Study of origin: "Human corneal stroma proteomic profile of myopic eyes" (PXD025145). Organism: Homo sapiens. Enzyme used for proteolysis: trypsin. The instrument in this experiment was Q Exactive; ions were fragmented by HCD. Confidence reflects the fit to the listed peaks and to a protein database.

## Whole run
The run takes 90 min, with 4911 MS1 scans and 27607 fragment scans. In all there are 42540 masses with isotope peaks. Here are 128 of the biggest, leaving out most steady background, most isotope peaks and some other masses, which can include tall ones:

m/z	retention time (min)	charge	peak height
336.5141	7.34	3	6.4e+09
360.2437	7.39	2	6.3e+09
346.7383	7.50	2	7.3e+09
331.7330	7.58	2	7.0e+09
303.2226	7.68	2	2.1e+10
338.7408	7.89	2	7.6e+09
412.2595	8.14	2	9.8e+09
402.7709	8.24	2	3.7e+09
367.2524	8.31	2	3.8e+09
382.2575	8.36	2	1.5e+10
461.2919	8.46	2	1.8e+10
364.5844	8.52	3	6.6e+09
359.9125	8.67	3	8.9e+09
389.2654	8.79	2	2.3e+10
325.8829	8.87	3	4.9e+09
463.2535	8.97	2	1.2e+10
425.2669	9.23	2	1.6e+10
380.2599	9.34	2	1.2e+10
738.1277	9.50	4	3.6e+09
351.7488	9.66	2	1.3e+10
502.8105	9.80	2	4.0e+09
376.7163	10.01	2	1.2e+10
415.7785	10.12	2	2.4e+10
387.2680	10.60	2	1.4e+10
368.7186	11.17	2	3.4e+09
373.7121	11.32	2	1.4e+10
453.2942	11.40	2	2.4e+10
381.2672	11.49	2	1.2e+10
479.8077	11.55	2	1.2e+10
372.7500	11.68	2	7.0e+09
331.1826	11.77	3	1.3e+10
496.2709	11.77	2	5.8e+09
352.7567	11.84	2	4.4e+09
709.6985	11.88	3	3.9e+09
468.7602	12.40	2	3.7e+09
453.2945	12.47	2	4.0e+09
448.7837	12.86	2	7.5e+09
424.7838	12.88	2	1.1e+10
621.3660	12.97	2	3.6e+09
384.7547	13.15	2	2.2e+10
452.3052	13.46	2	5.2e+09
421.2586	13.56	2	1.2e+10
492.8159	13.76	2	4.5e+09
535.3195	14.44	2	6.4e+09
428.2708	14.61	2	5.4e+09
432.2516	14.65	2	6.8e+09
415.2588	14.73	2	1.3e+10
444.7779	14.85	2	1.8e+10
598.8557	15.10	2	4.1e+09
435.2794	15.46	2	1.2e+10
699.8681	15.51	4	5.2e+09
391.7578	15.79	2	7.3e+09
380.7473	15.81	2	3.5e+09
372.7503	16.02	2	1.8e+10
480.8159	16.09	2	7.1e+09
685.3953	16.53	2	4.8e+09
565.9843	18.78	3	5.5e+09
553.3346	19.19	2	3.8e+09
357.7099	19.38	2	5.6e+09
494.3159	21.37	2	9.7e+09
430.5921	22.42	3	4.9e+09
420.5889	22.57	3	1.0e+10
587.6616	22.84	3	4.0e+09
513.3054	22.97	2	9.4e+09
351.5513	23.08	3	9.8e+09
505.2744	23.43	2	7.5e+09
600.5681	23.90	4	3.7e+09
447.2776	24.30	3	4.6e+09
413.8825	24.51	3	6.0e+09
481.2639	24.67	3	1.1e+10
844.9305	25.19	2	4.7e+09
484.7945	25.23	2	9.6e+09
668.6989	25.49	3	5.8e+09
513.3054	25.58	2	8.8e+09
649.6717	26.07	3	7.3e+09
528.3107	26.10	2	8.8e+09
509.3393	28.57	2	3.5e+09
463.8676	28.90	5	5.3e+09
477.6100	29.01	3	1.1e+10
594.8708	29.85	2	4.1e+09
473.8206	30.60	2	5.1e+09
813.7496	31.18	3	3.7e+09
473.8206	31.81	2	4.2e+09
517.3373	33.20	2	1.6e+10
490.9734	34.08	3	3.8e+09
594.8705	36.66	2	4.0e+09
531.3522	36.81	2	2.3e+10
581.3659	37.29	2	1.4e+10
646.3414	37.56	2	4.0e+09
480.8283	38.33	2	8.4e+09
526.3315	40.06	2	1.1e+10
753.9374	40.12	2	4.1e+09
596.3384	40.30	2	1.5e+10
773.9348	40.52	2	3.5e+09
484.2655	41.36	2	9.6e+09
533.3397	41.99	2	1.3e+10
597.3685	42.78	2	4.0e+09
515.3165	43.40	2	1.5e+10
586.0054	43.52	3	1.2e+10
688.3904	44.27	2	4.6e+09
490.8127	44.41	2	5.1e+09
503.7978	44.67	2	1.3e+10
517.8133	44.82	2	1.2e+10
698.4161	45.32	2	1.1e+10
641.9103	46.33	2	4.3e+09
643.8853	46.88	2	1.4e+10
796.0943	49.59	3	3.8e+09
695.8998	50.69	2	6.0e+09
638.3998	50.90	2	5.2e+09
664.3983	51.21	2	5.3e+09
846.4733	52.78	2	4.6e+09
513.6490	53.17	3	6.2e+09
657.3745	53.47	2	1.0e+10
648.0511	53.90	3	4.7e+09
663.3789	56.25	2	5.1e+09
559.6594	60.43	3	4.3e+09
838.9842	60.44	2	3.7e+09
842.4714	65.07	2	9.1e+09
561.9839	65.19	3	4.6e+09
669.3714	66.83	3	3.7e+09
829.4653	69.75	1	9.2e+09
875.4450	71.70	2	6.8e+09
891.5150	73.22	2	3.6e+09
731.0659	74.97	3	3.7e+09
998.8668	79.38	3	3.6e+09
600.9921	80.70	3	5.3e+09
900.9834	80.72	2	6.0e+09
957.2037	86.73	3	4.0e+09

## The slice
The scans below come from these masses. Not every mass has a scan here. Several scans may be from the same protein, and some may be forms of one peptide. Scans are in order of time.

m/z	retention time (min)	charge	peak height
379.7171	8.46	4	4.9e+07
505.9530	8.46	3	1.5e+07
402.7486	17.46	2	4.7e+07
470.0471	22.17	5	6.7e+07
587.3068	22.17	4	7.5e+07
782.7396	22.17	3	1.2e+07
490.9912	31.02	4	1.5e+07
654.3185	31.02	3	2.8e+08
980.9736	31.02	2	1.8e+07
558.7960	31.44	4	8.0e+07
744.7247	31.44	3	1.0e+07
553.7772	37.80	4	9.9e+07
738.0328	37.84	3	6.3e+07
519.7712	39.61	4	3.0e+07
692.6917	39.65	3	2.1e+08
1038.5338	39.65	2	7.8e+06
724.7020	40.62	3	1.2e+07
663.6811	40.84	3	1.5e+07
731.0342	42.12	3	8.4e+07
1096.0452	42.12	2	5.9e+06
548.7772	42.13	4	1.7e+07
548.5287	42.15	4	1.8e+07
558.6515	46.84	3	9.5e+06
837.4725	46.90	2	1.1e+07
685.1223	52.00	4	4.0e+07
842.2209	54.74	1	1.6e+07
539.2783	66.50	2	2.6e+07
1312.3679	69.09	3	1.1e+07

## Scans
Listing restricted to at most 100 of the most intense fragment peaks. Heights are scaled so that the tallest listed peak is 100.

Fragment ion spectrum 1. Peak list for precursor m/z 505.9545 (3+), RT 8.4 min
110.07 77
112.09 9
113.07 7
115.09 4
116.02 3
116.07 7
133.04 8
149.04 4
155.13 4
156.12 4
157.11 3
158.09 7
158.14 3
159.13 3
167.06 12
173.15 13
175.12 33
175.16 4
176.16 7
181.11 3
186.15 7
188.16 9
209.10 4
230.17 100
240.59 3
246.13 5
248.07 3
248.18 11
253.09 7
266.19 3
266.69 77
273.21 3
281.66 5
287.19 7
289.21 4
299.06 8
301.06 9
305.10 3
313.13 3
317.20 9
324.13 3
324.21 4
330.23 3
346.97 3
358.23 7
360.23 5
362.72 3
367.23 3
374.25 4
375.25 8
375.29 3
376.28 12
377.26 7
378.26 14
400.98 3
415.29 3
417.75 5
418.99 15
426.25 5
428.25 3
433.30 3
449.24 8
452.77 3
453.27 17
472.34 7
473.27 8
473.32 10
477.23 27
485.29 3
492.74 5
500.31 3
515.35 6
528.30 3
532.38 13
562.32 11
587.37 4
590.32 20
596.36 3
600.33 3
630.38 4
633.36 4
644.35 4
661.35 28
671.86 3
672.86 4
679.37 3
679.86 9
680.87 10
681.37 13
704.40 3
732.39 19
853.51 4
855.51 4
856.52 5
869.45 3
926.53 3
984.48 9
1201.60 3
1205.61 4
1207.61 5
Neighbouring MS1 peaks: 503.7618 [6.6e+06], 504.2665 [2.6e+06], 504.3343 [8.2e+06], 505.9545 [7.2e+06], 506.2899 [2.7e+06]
Peptide: [TMT6plex]-SC[Carbamidomethyl]IAAHDK[TMT6plex]R [0.99]
Source protein: Transforming growth factor-beta-induced protein ig-h3 (TGFBI, Q15582)
Peak assignments:
- 175.12: y1
- 532.38: y2
- 266.69: y2^2
- 324.21: y3^2
- 428.25: y5^2
- 926.53: y6
- 600.33: y8^2
- 317.20: b1
- 477.23: b2
- 590.32: b3
- 661.35: b4
- 732.39: b5
- 869.45: b6
- 984.48: b7
- 492.74: b7^2
- 157.11: y1-18
- 158.09: y1-17
- 515.35: y2-17
- 630.38: y3-17
- 289.21: a1
- 449.24: a2
- 562.32: a3
- 633.36: a4
- 704.40: a5
- 181.11: internal-AH-28
- 209.10: internal-AH
- 253.09: internal-HD
- 324.13: internal-AHD
- 110.07: imm(H)
- 112.09: imm(R-17)
- 133.04: imm(C(cam))
- 230.17: cleaved tag

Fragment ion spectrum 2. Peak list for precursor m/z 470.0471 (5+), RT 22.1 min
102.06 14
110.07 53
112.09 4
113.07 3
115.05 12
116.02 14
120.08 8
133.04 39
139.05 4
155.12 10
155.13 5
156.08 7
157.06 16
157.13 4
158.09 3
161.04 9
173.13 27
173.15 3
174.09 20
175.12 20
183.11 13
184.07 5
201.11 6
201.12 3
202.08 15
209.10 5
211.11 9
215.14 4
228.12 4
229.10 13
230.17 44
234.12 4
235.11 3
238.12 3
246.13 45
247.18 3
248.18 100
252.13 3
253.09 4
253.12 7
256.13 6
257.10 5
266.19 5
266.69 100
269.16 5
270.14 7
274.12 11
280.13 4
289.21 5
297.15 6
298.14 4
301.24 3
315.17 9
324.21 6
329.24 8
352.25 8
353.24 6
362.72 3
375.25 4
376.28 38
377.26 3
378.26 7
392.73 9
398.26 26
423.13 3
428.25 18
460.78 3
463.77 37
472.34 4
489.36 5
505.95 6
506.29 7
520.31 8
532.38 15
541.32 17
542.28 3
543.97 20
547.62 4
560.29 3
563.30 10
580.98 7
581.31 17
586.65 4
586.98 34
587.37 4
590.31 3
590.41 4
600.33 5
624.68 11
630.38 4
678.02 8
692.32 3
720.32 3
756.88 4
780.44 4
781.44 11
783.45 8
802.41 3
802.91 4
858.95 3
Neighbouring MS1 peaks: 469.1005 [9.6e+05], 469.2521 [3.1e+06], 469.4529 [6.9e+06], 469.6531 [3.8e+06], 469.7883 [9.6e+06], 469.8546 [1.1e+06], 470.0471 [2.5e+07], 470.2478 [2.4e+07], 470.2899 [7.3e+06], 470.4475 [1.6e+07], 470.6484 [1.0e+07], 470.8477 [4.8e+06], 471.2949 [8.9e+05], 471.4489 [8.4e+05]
Compared with scan 1, this peptide measures about 830.36 Da heavier. The peaks in common include that scan's y1, y2, y2^2, y3^2, y5^2 and y8^2.
Peptide: [TMT6plex]-NSLC[Carbamidomethyl]IENSC[Carbamidomethyl]IAAHDK[TMT6plex]R [0.99]
Source protein: Transforming growth factor-beta-induced protein ig-h3 (TGFBI, Q15582)
Peak assignments:
- 175.12: y1
- 532.38: y2
- 266.69: y2^2
- 324.21: y3^2
- 392.73: y4^2
- 428.25: y5^2
- 463.77: y6^2
- 520.31: y7^2
- 600.33: y8^2
- 158.09: y1-17
- 630.38: y3-17
- 102.06: imm(E)
- 110.07: imm(H)
- 112.09: imm(R-17)
- 133.04: imm(C(cam))
- 230.17: cleaved tag

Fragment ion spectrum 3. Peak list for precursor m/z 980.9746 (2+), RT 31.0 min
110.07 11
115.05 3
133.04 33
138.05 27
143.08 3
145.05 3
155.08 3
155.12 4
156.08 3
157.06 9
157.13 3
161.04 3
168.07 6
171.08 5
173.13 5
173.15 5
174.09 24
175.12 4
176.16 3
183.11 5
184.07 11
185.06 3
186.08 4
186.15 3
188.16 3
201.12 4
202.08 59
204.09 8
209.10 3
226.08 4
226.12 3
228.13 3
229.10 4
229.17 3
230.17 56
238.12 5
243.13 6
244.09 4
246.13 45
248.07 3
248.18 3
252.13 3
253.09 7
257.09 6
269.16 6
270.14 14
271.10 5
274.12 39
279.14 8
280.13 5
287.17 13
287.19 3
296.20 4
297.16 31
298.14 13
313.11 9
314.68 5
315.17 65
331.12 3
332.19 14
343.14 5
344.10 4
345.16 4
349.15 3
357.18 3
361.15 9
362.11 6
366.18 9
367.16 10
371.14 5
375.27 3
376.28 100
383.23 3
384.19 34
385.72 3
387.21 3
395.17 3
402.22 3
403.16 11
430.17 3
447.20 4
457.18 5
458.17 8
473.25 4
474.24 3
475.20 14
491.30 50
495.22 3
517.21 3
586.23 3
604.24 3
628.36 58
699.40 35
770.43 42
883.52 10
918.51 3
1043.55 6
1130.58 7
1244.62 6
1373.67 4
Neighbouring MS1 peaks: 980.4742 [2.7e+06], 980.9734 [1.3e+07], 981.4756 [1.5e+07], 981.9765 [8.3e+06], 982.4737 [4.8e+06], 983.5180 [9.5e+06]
Peptide: NSLC[Carbamidomethyl]IENSC[Carbamidomethyl]IAAHDK[TMT6plex] [0.99]
Source protein: Transforming growth factor-beta-induced protein ig-h3 (TGFBI, Q15582)
Peak assignments:
- 376.28: y1
- 491.30: y2
- 628.36: y3
- 699.40: y4
- 770.43: y5
- 883.52: y6
- 1043.55: y7
- 1130.58: y8
- 1244.62: y9
- 1373.67: y10
- 202.08: b2
- 315.17: b3
- 475.20: b4
- 184.07: b2-18
- 185.06: b2-17
- 297.16: b3-18
- 298.14: b3-17
- 457.18: b4-18
- 458.17: b4-17
- 174.09: a2
- 287.17: a3
- 447.20: a4
- 143.08: internal-AA
- 173.13: internal-SL-28
- 183.11: internal-SL-18
- 201.12: internal-SL
- 209.10: internal-AH
- 226.08: internal-EN-18
- 243.13: internal-IE
- 244.09: internal-EN
- 246.13: internal-LC[Carbamidomethyl]-28
- 248.07: internal-SC[Carbamidomethyl]
- 253.09: internal-HD
- 274.12: internal-LC[Carbamidomethyl]
- 313.11: internal-ENS-18
- 331.12: internal-ENS
- 343.14: internal-SLC[Carbamidomethyl]-18
- 344.10: internal-NSC[Carbamidomethyl]-18
- 345.16: internal-C[Carbamidomethyl]IA
- 357.18: internal-IEN
- 361.15: internal-SLC[Carbamidomethyl]
- 362.11: internal-NSC[Carbamidomethyl]
- 387.21: internal-LC[Carbamidomethyl]I
- 395.17: internal-AAHD
- 403.16: internal-C[Carbamidomethyl]IE
- 474.24: internal-SLC[Carbamidomethyl]I
- 517.21: internal-C[Carbamidomethyl]IEN
- 110.07: imm(H)
- 133.04: imm(C(cam))
- 230.17: cleaved tag

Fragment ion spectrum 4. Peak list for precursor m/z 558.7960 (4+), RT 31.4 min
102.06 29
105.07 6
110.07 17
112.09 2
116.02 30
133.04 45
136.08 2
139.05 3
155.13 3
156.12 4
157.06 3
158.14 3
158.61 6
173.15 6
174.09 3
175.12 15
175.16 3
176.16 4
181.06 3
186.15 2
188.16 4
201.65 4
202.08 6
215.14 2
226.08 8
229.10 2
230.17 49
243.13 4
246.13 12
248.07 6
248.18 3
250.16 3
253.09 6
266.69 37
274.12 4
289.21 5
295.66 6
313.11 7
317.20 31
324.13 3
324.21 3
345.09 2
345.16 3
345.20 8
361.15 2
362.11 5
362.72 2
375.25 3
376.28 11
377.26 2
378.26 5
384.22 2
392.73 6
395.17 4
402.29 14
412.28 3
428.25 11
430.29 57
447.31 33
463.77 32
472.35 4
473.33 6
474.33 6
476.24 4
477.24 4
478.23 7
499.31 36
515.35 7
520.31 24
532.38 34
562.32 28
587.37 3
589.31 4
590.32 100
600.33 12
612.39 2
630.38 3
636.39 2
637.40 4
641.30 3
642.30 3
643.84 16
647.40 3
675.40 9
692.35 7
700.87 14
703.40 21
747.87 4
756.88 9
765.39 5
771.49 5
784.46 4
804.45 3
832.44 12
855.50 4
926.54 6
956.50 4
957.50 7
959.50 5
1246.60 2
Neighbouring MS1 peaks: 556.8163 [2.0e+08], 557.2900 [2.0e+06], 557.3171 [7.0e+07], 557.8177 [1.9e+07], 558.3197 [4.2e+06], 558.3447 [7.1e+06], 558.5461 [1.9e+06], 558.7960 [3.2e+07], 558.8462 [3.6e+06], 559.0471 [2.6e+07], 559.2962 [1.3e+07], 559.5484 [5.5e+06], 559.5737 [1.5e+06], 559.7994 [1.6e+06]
Compared with scan 2, this peptide measures about 114.04 Da lighter. Recurring here: that scan's y2, y2^2, y3^2, y4^2, y5^2, y6^2, y7^2 and y8^2.
Peptide: [TMT6plex]-SLC[Carbamidomethyl]IENSC[Carbamidomethyl]IAAHDK[TMT6plex]R [0.99]
Source protein: Transforming growth factor-beta-induced protein ig-h3 (TGFBI, Q15582)
Peak assignments:
- 175.12: y1
- 532.38: y2
- 266.69: y2^2
- 647.40: y3
- 324.21: y3^2
- 784.46: y4
- 392.73: y4^2
- 855.50: y5
- 428.25: y5^2
- 926.54: y6
- 463.77: y6^2
- 520.31: y7^2
- 600.33: y8^2
- 643.84: y9^2
- 700.87: y10^2
- 765.39: y11^2
- 317.20: b1
- 430.29: b2
- 590.32: b3
- 703.40: b4
- 832.44: b5
- 515.35: y2-17
- 630.38: y3-17
- 384.22: y4-17^2
- 692.35: y10-17^2
- 756.88: y11-17^2
- 412.28: b2-18
- 289.21: a1
- 402.29: a2
- 562.32: a3
- 675.40: a4
- 804.45: a5
- 174.09: internal-NS-28
- 202.08: internal-NS
- 215.14: internal-IE-28
- 243.13: internal-IE
- 246.13: internal-LC[Carbamidomethyl]-28
- 248.07: internal-SC[Carbamidomethyl]
- 253.09: internal-HD
- 274.12: internal-LC[Carbamidomethyl]
- 324.13: internal-AHD
- 345.16: internal-C[Carbamidomethyl]IA
- 361.15: internal-SC[Carbamidomethyl]I
- 362.11: internal-NSC[Carbamidomethyl]
- 395.17: internal-AAHD
- 102.06: imm(E)
- 110.07: imm(H)
- 112.09: imm(R-17)
- 133.04: imm(C(cam))
- 230.17: cleaved tag

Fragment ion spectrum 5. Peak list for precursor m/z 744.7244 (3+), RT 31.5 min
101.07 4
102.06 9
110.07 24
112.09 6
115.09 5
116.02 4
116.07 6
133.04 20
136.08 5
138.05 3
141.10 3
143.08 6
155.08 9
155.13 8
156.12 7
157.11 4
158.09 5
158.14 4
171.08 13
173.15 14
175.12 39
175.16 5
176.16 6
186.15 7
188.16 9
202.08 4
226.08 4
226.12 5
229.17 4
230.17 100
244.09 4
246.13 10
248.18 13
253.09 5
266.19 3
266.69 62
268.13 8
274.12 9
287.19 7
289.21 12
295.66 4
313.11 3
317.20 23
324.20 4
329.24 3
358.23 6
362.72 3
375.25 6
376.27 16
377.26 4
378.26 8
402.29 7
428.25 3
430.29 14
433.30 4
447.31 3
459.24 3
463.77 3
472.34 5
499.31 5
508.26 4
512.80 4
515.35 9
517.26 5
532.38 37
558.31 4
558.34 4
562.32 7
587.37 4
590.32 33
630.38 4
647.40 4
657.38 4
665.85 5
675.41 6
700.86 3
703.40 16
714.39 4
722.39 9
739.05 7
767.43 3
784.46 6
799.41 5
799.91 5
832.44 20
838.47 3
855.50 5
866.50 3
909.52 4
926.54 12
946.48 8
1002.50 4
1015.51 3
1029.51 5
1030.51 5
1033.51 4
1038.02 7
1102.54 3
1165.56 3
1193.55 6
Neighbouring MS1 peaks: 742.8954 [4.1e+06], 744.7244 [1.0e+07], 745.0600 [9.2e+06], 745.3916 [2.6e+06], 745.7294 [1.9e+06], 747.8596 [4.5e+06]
The same neutral mass as scan 4, in a different charge state and at about the same time. Recurring here: that scan's y3, y3^2, y4, y5, y5^2, y6, y6^2 and y10^2.
Peptide: [TMT6plex]-SLC[Carbamidomethyl]IENSC[Carbamidomethyl]IAAHDK[TMT6plex]R [0.99]
Source protein: Transforming growth factor-beta-induced protein ig-h3 (TGFBI, Q15582)
Peak assignments:
- 175.12: y1
- 532.38: y2
- 266.69: y2^2
- 647.40: y3
- 324.20: y3^2
- 784.46: y4
- 855.50: y5
- 428.25: y5^2
- 926.54: y6
- 463.77: y6^2
- 700.86: y10^2
- 317.20: b1
- 430.29: b2
- 590.32: b3
- 703.40: b4
- 832.44: b5
- 946.48: b6
- 1033.51: b7
- 1193.55: b8
- 157.11: y1-18
- 158.09: y1-17
- 515.35: y2-17
- 630.38: y3-17
- 767.43: y4-17
- 838.47: y5-17
- 909.52: y6-17
- 1015.51: b7-18
- 289.21: a1
- 402.29: a2
- 562.32: a3
- 675.41: a4
- 739.05: precursor-17^3
- 115.09: internal-AA-28
- 143.08: internal-AA
- 202.08: internal-NS
- 226.08: internal-EN-18
- 244.09: internal-EN
- 246.13: internal-LC[Carbamidomethyl]-28
- 253.09: internal-HD
- 274.12: internal-LC[Carbamidomethyl]
- 102.06: imm(E)
- 110.07: imm(H)
- 112.09: imm(R-17)
- 133.04: imm(C(cam))
- 230.17: cleaved tag

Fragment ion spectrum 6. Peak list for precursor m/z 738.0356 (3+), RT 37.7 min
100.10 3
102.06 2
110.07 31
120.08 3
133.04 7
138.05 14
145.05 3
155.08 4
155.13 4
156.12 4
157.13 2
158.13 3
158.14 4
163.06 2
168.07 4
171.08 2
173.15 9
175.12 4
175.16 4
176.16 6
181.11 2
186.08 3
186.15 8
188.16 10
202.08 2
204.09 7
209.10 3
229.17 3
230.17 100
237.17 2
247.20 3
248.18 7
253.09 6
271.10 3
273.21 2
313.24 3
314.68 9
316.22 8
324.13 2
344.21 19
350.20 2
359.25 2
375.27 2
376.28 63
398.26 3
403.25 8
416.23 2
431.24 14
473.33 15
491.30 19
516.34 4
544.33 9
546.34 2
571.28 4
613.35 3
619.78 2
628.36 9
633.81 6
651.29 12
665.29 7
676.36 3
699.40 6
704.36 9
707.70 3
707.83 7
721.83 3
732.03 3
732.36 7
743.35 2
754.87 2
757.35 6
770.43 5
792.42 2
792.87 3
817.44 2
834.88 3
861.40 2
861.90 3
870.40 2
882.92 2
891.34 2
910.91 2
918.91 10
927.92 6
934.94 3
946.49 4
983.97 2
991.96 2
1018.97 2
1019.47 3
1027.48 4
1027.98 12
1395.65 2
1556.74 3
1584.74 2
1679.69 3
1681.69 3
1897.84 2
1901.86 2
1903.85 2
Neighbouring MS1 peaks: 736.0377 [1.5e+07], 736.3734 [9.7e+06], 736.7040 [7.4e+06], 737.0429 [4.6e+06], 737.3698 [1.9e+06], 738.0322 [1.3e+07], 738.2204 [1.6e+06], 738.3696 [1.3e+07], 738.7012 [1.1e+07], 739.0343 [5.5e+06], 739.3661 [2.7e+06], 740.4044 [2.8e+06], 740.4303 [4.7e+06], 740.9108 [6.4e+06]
Peptide: unknown

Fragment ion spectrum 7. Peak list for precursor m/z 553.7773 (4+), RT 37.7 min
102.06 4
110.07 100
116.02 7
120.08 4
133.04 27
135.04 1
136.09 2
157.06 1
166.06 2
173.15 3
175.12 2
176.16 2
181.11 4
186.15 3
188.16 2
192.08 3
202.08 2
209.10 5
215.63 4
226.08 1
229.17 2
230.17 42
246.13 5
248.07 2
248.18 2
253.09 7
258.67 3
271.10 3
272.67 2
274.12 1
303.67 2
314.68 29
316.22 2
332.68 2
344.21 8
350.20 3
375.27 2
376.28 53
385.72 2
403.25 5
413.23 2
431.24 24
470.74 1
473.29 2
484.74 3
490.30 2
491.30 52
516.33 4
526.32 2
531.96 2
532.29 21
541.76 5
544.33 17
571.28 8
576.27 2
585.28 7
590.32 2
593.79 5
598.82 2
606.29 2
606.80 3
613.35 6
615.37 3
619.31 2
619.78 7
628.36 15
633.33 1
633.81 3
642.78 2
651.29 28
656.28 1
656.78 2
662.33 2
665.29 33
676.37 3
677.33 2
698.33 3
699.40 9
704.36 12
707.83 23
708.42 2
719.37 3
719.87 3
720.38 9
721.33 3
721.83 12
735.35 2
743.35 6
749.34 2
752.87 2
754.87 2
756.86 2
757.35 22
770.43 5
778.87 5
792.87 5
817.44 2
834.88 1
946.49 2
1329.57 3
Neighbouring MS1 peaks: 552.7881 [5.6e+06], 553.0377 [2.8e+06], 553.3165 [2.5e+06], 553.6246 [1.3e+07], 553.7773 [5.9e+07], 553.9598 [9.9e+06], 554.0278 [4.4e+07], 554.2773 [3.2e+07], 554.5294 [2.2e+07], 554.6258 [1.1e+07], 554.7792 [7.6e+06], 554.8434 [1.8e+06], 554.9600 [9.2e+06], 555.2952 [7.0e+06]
Peptide: no peptide assigned

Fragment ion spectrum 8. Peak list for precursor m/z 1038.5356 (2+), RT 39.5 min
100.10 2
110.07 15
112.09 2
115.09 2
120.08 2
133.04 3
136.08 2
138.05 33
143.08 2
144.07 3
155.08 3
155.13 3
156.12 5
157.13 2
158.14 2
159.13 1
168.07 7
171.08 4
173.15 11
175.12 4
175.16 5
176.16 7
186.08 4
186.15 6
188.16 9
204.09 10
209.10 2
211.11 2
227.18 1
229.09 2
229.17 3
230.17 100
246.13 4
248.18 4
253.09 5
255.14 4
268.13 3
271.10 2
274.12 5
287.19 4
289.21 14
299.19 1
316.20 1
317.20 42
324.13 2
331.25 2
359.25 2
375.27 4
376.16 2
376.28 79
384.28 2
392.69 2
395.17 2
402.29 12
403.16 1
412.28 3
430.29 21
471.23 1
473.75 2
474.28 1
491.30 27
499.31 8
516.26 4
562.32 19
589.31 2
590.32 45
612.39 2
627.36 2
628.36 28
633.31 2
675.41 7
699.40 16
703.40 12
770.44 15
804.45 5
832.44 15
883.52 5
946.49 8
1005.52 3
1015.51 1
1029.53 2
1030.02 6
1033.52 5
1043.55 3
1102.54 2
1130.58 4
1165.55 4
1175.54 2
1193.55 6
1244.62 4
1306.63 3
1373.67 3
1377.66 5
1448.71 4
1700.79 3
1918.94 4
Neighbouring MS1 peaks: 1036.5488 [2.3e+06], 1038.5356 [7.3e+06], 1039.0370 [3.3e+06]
Compared with scan 3, this peptide measures about 115.12 Da heavier. Shared peaks include that scan's y3, y4, y5, y6, y7, y8, y9 and y10. Shifted by that mass: that scan's b2 to 317.20 (b1 here), b3 to 430.29 (b2 here), b4 to 590.32 (b3 here).
Peptide: [TMT6plex]-SLC[Carbamidomethyl]IENSC[Carbamidomethyl]IAAHDK[TMT6plex] [0.99]
Source protein: Transforming growth factor-beta-induced protein ig-h3 (TGFBI, Q15582)
Peak assignments:
- 376.28: y1
- 491.30: y2
- 628.36: y3
- 699.40: y4
- 770.44: y5
- 883.52: y6
- 1043.55: y7
- 1130.58: y8
- 1244.62: y9
- 1373.67: y10
- 317.20: b1
- 430.29: b2
- 590.32: b3
- 703.40: b4
- 832.44: b5
- 946.49: b6
- 1033.52: b7
- 1193.55: b8
- 1306.63: b9
- 1377.66: b10
- 1448.71: b11
- 1700.79: b13
- 359.25: y1-17
- 474.28: y2-17
- 412.28: b2-18
- 1015.51: b7-18
- 1175.54: b8-18
- 289.21: a1
- 402.29: a2
- 562.32: a3
- 675.41: a4
- 804.45: a5
- 1005.52: a7
- 1165.55: a8
- 1029.53: precursor-18^2
- 1030.02: precursor-17^2
- 115.09: internal-AA-28
- 143.08: internal-AA
- 209.10: internal-AH
- 246.13: internal-LC[Carbamidomethyl]-28
- 253.09: internal-HD
- 274.12: internal-LC[Carbamidomethyl]
- 324.13: internal-AHD
- 395.17: internal-AAHD
- 403.16: internal-C[Carbamidomethyl]IE
- 110.07: imm(H)
- 133.04: imm(C(cam))
- 230.17: cleaved tag

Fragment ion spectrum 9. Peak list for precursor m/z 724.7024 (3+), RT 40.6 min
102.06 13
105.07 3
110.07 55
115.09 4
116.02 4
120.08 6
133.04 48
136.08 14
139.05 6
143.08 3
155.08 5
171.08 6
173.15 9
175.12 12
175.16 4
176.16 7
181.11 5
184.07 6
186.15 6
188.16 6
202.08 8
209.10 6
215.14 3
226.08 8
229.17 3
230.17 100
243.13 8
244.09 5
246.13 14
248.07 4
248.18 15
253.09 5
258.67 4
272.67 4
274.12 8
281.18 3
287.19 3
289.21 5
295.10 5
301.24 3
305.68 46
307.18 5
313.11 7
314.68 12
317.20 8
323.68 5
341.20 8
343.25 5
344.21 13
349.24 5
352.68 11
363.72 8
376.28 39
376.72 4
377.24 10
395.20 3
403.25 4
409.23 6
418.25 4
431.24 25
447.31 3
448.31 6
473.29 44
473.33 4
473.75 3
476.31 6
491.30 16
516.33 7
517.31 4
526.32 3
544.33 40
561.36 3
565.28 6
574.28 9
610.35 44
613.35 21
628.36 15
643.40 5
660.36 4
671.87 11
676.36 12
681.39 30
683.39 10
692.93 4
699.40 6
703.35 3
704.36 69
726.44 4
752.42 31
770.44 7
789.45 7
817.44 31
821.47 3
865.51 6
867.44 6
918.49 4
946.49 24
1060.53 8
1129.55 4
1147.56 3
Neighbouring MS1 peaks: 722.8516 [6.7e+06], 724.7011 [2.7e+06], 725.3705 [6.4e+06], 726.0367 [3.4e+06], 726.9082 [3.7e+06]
Peptide: none found

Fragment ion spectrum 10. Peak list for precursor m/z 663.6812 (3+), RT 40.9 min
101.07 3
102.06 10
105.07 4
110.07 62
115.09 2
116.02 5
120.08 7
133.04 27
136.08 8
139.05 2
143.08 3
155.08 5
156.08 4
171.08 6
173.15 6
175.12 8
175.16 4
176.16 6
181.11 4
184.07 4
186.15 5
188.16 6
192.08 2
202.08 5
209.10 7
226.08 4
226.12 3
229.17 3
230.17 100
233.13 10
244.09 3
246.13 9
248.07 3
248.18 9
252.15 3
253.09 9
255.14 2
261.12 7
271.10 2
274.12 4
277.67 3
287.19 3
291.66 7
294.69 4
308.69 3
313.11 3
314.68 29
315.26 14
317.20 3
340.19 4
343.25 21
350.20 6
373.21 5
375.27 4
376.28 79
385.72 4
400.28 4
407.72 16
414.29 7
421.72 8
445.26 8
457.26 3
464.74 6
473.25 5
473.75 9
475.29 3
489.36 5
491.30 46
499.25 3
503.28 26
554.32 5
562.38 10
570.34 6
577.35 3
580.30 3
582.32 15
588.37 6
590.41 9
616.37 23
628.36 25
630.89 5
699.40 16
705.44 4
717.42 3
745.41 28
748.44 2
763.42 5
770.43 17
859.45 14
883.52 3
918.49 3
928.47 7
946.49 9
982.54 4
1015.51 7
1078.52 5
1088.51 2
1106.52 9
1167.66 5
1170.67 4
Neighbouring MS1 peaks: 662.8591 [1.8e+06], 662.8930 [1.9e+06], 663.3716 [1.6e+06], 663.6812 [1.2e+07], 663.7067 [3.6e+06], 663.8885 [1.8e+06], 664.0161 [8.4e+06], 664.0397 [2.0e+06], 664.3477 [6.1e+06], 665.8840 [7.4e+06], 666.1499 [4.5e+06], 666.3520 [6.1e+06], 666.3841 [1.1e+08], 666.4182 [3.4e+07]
Relative to scan 3, this peptide measures about 28.09 Da heavier. Recurring here: that scan's y1, y2, y3, y4, y5 and y6. Shifted by that mass: that scan's b3 to 343.25 (b1 here), b4 to 503.28 (b2 here).
Peptide: [TMT6plex]-LC[Carbamidomethyl]IENSC[Carbamidomethyl]IAAHDK[TMT6plex] [0.99]
Source protein: Transforming growth factor-beta-induced protein ig-h3 (TGFBI, Q15582)
Peak assignments:
- 376.28: y1
- 491.30: y2
- 628.36: y3
- 314.68: y3^2
- 699.40: y4
- 350.20: y4^2
- 770.43: y5
- 385.72: y5^2
- 883.52: y6
- 343.25: b1
- 503.28: b2
- 616.37: b3
- 745.41: b4
- 859.45: b5
- 946.49: b6
- 1106.52: b7
- 928.47: b6-18
- 1088.51: b7-18
- 315.26: a1
- 475.29: a2
- 588.37: a3
- 717.42: a4
- 918.49: a6
- 1078.52: a7
- 115.09: internal-AA-28
- 143.08: internal-AA
- 181.11: internal-AH-28
- 184.07: internal-NS-18
- 202.08: internal-NS
- 209.10: internal-AH
- 226.08: internal-EN-18
- 244.09: internal-EN
- 246.13: internal-C[Carbamidomethyl]I-28
- 248.07: internal-SC[Carbamidomethyl]
- 253.09: internal-HD
- 274.12: internal-C[Carbamidomethyl]I
- 102.06: imm(E)
- 110.07: imm(H)
- 133.04: imm(C(cam))
- 230.17: cleaved tag

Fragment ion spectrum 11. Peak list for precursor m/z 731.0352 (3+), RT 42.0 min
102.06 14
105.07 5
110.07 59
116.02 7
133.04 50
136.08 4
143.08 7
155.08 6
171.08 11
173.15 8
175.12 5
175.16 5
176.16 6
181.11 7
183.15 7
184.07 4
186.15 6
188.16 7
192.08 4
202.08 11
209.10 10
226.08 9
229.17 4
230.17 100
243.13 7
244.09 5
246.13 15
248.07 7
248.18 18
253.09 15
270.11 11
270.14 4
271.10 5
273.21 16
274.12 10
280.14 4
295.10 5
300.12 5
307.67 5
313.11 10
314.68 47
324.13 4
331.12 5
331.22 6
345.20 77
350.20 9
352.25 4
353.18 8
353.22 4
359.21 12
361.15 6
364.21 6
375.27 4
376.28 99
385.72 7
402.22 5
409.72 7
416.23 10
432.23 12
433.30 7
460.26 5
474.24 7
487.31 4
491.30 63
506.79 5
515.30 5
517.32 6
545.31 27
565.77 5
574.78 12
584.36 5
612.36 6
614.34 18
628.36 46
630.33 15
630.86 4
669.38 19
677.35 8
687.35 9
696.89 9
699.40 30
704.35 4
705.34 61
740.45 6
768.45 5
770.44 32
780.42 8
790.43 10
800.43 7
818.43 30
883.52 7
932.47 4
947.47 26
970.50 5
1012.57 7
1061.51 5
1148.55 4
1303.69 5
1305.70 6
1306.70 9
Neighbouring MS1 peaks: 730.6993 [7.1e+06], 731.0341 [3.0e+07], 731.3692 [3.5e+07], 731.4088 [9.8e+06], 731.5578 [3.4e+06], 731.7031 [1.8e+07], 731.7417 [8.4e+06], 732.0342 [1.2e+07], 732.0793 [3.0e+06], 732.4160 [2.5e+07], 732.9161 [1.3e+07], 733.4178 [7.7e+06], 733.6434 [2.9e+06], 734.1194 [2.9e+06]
Relative to scan 3, the neutral mass is about 230.15 Da heavier. The peaks in common include scan 3's y1, y2, y3, y4, y5 and y6. Shifted by that mass: that scan's b2 to 432.23, b3 to 545.31, b4 to 705.34.
Peptide: [TMT6plex]-N[Deamidated]SLC[Carbamidomethyl]IENSC[Carbamidomethyl]IAAHDK[TMT6plex] [0.99]
Source protein: Transforming growth factor-beta-induced protein ig-h3 (TGFBI, Q15582)
Peak assignments:
- 376.28: y1
- 491.30: y2
- 628.36: y3
- 314.68: y3^2
- 699.40: y4
- 350.20: y4^2
- 770.44: y5
- 385.72: y5^2
- 883.52: y6
- 345.20: b1
- 432.23: b2
- 545.31: b3
- 705.34: b4
- 818.43: b5
- 947.47: b6
- 1061.51: b7
- 1148.55: b8
- 517.32: a3
- 677.35: a4
- 790.43: a5
- 143.08: internal-AA
- 181.11: internal-AH-28
- 184.07: internal-NS-18
- 202.08: internal-NS
- 209.10: internal-AH
- 226.08: internal-EN-18
- 243.13: internal-IE
- 244.09: internal-EN
- 246.13: internal-LC[Carbamidomethyl]-28
- 248.07: internal-SC[Carbamidomethyl]
- 253.09: internal-HD
- 274.12: internal-LC[Carbamidomethyl]
- 280.14: internal-AAH
- 313.11: internal-ENS-18
- 324.13: internal-AHD
- 331.12: internal-ENS
- 361.15: internal-SLC[Carbamidomethyl]
- 474.24: internal-SLC[Carbamidomethyl]I
- 102.06: imm(E)
- 110.07: imm(H)
- 133.04: imm(C(cam))
- 230.17: cleaved tag

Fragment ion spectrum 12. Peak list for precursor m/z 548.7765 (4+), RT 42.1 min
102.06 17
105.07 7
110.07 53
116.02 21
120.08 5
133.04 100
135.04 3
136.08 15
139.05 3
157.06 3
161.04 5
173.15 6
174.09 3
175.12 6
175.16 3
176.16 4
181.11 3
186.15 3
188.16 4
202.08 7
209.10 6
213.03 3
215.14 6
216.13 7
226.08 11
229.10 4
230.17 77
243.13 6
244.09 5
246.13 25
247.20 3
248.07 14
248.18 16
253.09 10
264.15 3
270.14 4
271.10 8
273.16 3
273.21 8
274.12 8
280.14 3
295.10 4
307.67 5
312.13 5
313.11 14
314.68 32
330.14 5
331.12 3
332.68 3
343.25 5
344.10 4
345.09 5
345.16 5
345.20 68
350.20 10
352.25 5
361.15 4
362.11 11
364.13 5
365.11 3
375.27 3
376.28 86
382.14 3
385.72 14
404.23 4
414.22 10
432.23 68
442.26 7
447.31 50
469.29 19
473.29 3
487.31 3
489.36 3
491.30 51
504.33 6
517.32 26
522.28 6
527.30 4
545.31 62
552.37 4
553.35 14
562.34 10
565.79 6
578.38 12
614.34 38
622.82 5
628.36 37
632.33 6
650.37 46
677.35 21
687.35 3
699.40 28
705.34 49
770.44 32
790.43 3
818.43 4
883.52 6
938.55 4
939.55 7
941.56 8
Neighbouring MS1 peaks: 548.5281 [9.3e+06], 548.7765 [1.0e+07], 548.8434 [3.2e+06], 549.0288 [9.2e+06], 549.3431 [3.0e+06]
Peptide: [TMT6plex]-N[Deamidated]SLC[Carbamidomethyl]IENSC[Carbamidomethyl]IAAHDK[TMT6plex] with an M+1 precursor [0.90]
Source protein: Transforming growth factor-beta-induced protein ig-h3 (TGFBI, Q15582)
Peak assignments:
- 376.28: y1
- 491.30: y2
- 628.36: y3
- 314.68: y3^2
- 699.40: y4
- 350.20: y4^2
- 770.44: y5
- 385.72: y5^2
- 883.52: y6
- 442.26: y6^2
- 522.28: y7^2
- 565.79: y8^2
- 622.82: y9^2
- 345.20: b1
- 432.23: b2
- 545.31: b3
- 705.34: b4
- 818.43: b5
- 473.29: y2-18
- 414.22: b2-18
- 527.30: b3-18
- 404.23: a2
- 517.32: a3
- 677.35: a4
- 790.43: a5
- 174.09: internal-NS-28
- 181.11: internal-AH-28
- 202.08: internal-NS
- 209.10: internal-AH
- 215.14: internal-IE-28
- 226.08: internal-EN-18
- 243.13: internal-IE
- 244.09: internal-EN
- 246.13: internal-LC[Carbamidomethyl]-28
- 248.07: internal-SC[Carbamidomethyl]
- 253.09: internal-HD
- 274.12: internal-LC[Carbamidomethyl]
- 280.14: internal-AAH
- 313.11: internal-ENS-18
- 331.12: internal-ENS
- 344.10: internal-NSC[Carbamidomethyl]-18
- 345.16: internal-C[Carbamidomethyl]IA
- 361.15: internal-SLC[Carbamidomethyl]
- 362.11: internal-NSC[Carbamidomethyl]
- 102.06: imm(E)
- 110.07: imm(H)
- 133.04: imm(C(cam))
- 230.17: cleaved tag

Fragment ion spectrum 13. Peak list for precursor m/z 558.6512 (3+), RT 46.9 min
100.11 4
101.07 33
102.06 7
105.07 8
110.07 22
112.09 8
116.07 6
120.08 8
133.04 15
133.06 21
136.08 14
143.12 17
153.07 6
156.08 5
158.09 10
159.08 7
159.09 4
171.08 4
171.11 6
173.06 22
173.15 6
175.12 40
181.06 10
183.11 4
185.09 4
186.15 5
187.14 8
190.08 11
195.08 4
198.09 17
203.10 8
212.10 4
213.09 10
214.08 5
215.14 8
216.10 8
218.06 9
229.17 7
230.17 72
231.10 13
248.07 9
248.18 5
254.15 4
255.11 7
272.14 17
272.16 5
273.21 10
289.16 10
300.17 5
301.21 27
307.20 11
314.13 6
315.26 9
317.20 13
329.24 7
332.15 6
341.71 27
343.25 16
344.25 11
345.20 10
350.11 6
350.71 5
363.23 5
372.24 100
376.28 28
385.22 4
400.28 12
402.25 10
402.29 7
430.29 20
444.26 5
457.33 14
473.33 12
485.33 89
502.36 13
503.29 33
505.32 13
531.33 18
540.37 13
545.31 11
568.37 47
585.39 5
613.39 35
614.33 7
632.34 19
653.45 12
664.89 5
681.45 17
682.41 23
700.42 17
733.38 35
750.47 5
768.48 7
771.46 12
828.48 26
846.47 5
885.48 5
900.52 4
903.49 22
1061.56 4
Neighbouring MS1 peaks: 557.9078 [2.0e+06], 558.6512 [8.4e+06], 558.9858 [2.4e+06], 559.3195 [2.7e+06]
Peptide: [TMT6plex]-AAIQSAGLTETLNR [0.99]
Source protein: Transforming growth factor-beta-induced protein ig-h3 (TGFBI, Q15582)
Peak assignments:
- 175.12: y1
- 289.16: y2
- 402.25: y3
- 503.29: y4
- 632.34: y5
- 733.38: y6
- 846.47: y7
- 903.49: y8
- 1061.56: y10
- 301.21: b1
- 372.24: b2
- 485.33: b3
- 613.39: b4
- 700.42: b5
- 771.46: b6
- 828.48: b7
- 158.09: y1-17
- 272.14: y2-17
- 385.22: y3-17
- 614.33: y5-18
- 885.48: y8-18
- 682.41: b5-18
- 273.21: a1
- 344.25: a2
- 457.33: a3
- 585.39: a4
- 143.12: internal-GL-28
- 159.08: internal-SA
- 171.11: internal-GL
- 187.14: internal-LT-28
- 198.09: internal-QS-18
- 203.10: internal-TE-28
- 213.09: internal-TE-18
- 215.14: internal-LT
- 216.10: internal-QS
- 231.10: internal-TE
- 254.15: internal-GLT-18
- 272.16: internal-GLT
- 314.13: internal-TET-18
- 332.15: internal-TET
- 101.07: imm(Q)
- 102.06: imm(E)
- 112.09: imm(R-17)
- 230.17: cleaved tag

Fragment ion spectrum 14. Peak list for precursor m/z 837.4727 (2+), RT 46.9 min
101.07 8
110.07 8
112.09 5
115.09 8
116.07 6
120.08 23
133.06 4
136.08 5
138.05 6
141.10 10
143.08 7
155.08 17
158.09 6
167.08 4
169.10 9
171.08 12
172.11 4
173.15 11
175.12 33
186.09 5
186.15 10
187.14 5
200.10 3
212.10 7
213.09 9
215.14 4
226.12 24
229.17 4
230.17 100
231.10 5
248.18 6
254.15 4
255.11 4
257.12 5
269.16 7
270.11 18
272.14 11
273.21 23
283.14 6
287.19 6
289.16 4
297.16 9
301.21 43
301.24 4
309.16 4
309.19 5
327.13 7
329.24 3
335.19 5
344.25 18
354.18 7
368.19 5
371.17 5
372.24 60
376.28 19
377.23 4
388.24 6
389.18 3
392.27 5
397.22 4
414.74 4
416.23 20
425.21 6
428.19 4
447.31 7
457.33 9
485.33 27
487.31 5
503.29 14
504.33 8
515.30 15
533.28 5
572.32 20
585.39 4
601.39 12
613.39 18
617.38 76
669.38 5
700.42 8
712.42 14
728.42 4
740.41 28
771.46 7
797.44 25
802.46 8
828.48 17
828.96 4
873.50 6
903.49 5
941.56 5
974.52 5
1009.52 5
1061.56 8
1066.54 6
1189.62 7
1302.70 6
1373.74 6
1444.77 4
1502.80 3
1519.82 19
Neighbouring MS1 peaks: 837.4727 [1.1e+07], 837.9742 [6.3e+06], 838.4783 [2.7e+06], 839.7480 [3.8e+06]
The same neutral mass as scan 13, at another charge and at about the same time. Shared peaks include scan 13's b5, b6, b7, y1, y2, y4, y8 and y10.
Peptide: [TMT6plex]-AAIQSAGLTETLNR [0.99]
Source protein: Transforming growth factor-beta-induced protein ig-h3 (TGFBI, Q15582)
Peak assignments:
- 175.12: y1
- 289.16: y2
- 503.29: y4
- 903.49: y8
- 974.52: y9
- 1061.56: y10
- 1189.62: y11
- 1302.70: y12
- 1373.74: y13
- 301.21: b1
- 372.24: b2
- 485.33: b3
- 613.39: b4
- 700.42: b5
- 771.46: b6
- 828.48: b7
- 941.56: b8
- 158.09: y1-17
- 272.14: y2-17
- 273.21: a1
- 344.25: a2
- 457.33: a3
- 585.39: a4
- 828.96: precursor-17^2
- 101.07: imm(Q)
- 112.09: imm(R-17)
- 230.17: cleaved tag

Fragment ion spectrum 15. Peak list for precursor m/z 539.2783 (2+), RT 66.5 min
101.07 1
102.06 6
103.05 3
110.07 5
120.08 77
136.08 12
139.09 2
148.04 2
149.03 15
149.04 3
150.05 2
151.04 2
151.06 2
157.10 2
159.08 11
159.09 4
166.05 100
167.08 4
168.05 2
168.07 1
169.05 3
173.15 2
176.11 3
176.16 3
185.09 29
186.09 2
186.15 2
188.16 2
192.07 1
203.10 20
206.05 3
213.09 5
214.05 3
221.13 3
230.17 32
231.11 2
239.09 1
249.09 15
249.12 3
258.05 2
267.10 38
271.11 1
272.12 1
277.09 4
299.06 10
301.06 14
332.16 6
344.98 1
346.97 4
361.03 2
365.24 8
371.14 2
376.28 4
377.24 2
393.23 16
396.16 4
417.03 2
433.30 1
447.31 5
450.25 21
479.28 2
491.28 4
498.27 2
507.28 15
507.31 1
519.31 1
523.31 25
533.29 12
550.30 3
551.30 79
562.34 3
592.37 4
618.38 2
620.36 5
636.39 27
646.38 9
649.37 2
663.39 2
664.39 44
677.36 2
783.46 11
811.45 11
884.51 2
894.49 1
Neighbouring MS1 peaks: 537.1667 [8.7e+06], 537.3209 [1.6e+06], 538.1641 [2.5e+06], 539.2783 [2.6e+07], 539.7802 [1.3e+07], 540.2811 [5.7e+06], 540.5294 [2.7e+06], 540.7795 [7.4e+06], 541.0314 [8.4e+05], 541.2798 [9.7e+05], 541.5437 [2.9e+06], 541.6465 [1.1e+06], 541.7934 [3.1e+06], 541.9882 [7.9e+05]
Peptide: [TMT6plex]-YGTLFTM[Oxidation] [0.99]
Source protein: Transforming growth factor-beta-induced protein ig-h3 (TGFBI, Q15582)
Peak assignments:
- 166.05: y1
- 267.10: y2
- 393.23: b1
- 450.25: b2
- 551.30: b3
- 664.39: b4
- 811.45: b5
- 102.06: y1-64
- 148.04: y1-18
- 203.10: y2-64
- 249.09: y2-18
- 396.16: y3-18
- 533.29: b3-18
- 646.38: b4-18
- 894.49: b6-18
- 365.24: a1
- 523.31: a3
- 636.39: a4
- 783.46: a5
- 507.28: precursor-64^2
- 159.08: internal-GT
- 221.13: internal-FT-28
- 231.11: internal-FT-18
- 249.12: internal-FT
- 120.08: imm(F)
- 136.08: imm(Y)
- 230.17: cleaved tag

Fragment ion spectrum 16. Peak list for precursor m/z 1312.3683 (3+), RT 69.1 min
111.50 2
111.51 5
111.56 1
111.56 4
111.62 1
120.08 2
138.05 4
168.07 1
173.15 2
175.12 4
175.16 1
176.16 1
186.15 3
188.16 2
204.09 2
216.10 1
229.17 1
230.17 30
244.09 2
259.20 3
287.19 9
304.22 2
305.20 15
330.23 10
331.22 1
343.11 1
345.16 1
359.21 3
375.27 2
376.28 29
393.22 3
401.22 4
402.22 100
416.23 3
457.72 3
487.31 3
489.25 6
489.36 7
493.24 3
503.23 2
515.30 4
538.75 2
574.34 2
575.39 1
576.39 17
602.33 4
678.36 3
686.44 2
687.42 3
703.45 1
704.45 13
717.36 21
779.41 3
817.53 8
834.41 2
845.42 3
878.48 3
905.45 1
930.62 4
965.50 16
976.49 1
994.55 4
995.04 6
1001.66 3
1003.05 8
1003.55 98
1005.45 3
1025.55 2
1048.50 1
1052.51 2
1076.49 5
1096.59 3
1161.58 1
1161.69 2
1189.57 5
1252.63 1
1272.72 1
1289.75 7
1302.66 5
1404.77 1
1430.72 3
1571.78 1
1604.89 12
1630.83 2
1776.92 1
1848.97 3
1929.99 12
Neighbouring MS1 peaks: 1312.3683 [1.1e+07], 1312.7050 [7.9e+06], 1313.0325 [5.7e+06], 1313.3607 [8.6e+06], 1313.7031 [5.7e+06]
Peptide: [TMT6plex]-FSMLVAAIQSAGLTETLNREGVYTVFAPTNEAFR with an M+2 precursor [0.55]
Source protein: Transforming growth factor-beta-induced protein ig-h3 (TGFBI, Q15582), if the peptide is right
Peak assignments:
- 175.12: y1
- 393.22: y3
- 834.41: y7
- 905.45: y8
- 1052.51: y9
- 1252.63: y11
- 1571.78: y14
- 120.08: imm(F)
- 230.17: cleaved tag

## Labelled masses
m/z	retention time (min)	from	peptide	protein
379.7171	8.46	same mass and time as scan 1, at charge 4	[TMT6plex]-SC[Carbamidomethyl]IAAHDK[TMT6plex]R	TGFBI
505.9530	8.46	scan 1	[TMT6plex]-SC[Carbamidomethyl]IAAHDK[TMT6plex]R	TGFBI
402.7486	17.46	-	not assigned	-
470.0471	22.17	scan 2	[TMT6plex]-NSLC[Carbamidomethyl]IENSC[Carbamidomethyl]IAAHDK[TMT6plex]R	TGFBI
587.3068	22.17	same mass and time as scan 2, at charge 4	[TMT6plex]-NSLC[Carbamidomethyl]IENSC[Carbamidomethyl]IAAHDK[TMT6plex]R	TGFBI
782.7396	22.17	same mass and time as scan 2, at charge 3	[TMT6plex]-NSLC[Carbamidomethyl]IENSC[Carbamidomethyl]IAAHDK[TMT6plex]R	TGFBI
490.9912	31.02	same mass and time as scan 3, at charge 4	NSLC[Carbamidomethyl]IENSC[Carbamidomethyl]IAAHDK[TMT6plex]	TGFBI
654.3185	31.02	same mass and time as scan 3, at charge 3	NSLC[Carbamidomethyl]IENSC[Carbamidomethyl]IAAHDK[TMT6plex]	TGFBI
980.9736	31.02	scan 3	NSLC[Carbamidomethyl]IENSC[Carbamidomethyl]IAAHDK[TMT6plex]	TGFBI
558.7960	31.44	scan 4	[TMT6plex]-SLC[Carbamidomethyl]IENSC[Carbamidomethyl]IAAHDK[TMT6plex]R	TGFBI
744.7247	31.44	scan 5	[TMT6plex]-SLC[Carbamidomethyl]IENSC[Carbamidomethyl]IAAHDK[TMT6plex]R	TGFBI
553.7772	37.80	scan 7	not assigned	-
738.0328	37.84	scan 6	not assigned	-
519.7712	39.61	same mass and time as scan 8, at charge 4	[TMT6plex]-SLC[Carbamidomethyl]IENSC[Carbamidomethyl]IAAHDK[TMT6plex]	TGFBI
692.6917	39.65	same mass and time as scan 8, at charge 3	[TMT6plex]-SLC[Carbamidomethyl]IENSC[Carbamidomethyl]IAAHDK[TMT6plex]	TGFBI
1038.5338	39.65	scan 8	[TMT6plex]-SLC[Carbamidomethyl]IENSC[Carbamidomethyl]IAAHDK[TMT6plex]	TGFBI
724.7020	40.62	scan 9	not assigned	-
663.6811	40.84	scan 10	[TMT6plex]-LC[Carbamidomethyl]IENSC[Carbamidomethyl]IAAHDK[TMT6plex]	TGFBI
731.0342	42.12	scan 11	[TMT6plex]-N[Deamidated]SLC[Carbamidomethyl]IENSC[Carbamidomethyl]IAAHDK[TMT6plex]	TGFBI
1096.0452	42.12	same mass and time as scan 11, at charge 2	[TMT6plex]-N[Deamidated]SLC[Carbamidomethyl]IENSC[Carbamidomethyl]IAAHDK[TMT6plex]	TGFBI
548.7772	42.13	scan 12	[TMT6plex]-N[Deamidated]SLC[Carbamidomethyl]IENSC[Carbamidomethyl]IAAHDK[TMT6plex] with an M+1 precursor	TGFBI
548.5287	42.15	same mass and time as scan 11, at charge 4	[TMT6plex]-N[Deamidated]SLC[Carbamidomethyl]IENSC[Carbamidomethyl]IAAHDK[TMT6plex]	TGFBI
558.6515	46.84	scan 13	[TMT6plex]-AAIQSAGLTETLNR	TGFBI
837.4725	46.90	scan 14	[TMT6plex]-AAIQSAGLTETLNR	TGFBI
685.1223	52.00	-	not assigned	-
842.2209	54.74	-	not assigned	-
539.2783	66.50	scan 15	[TMT6plex]-YGTLFTM[Oxidation]	TGFBI
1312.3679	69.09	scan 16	[TMT6plex]-FSMLVAAIQSAGLTETLNREGVYTVFAPTNEAFR with an M+2 precursor (uncertain)	TGFBI, if the peptide is right

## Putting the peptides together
- Scans 1, 2, 3, 4, 5, 8, 10, 11, 12, 13, 14 and 15: 8 peptides of Transforming growth factor-beta-induced protein ig-h3 (TGFBI, Q15582). These scans cover residues 470-485, 488-494 and 520-533 of its 683 residues. Scan 16 may belong here too.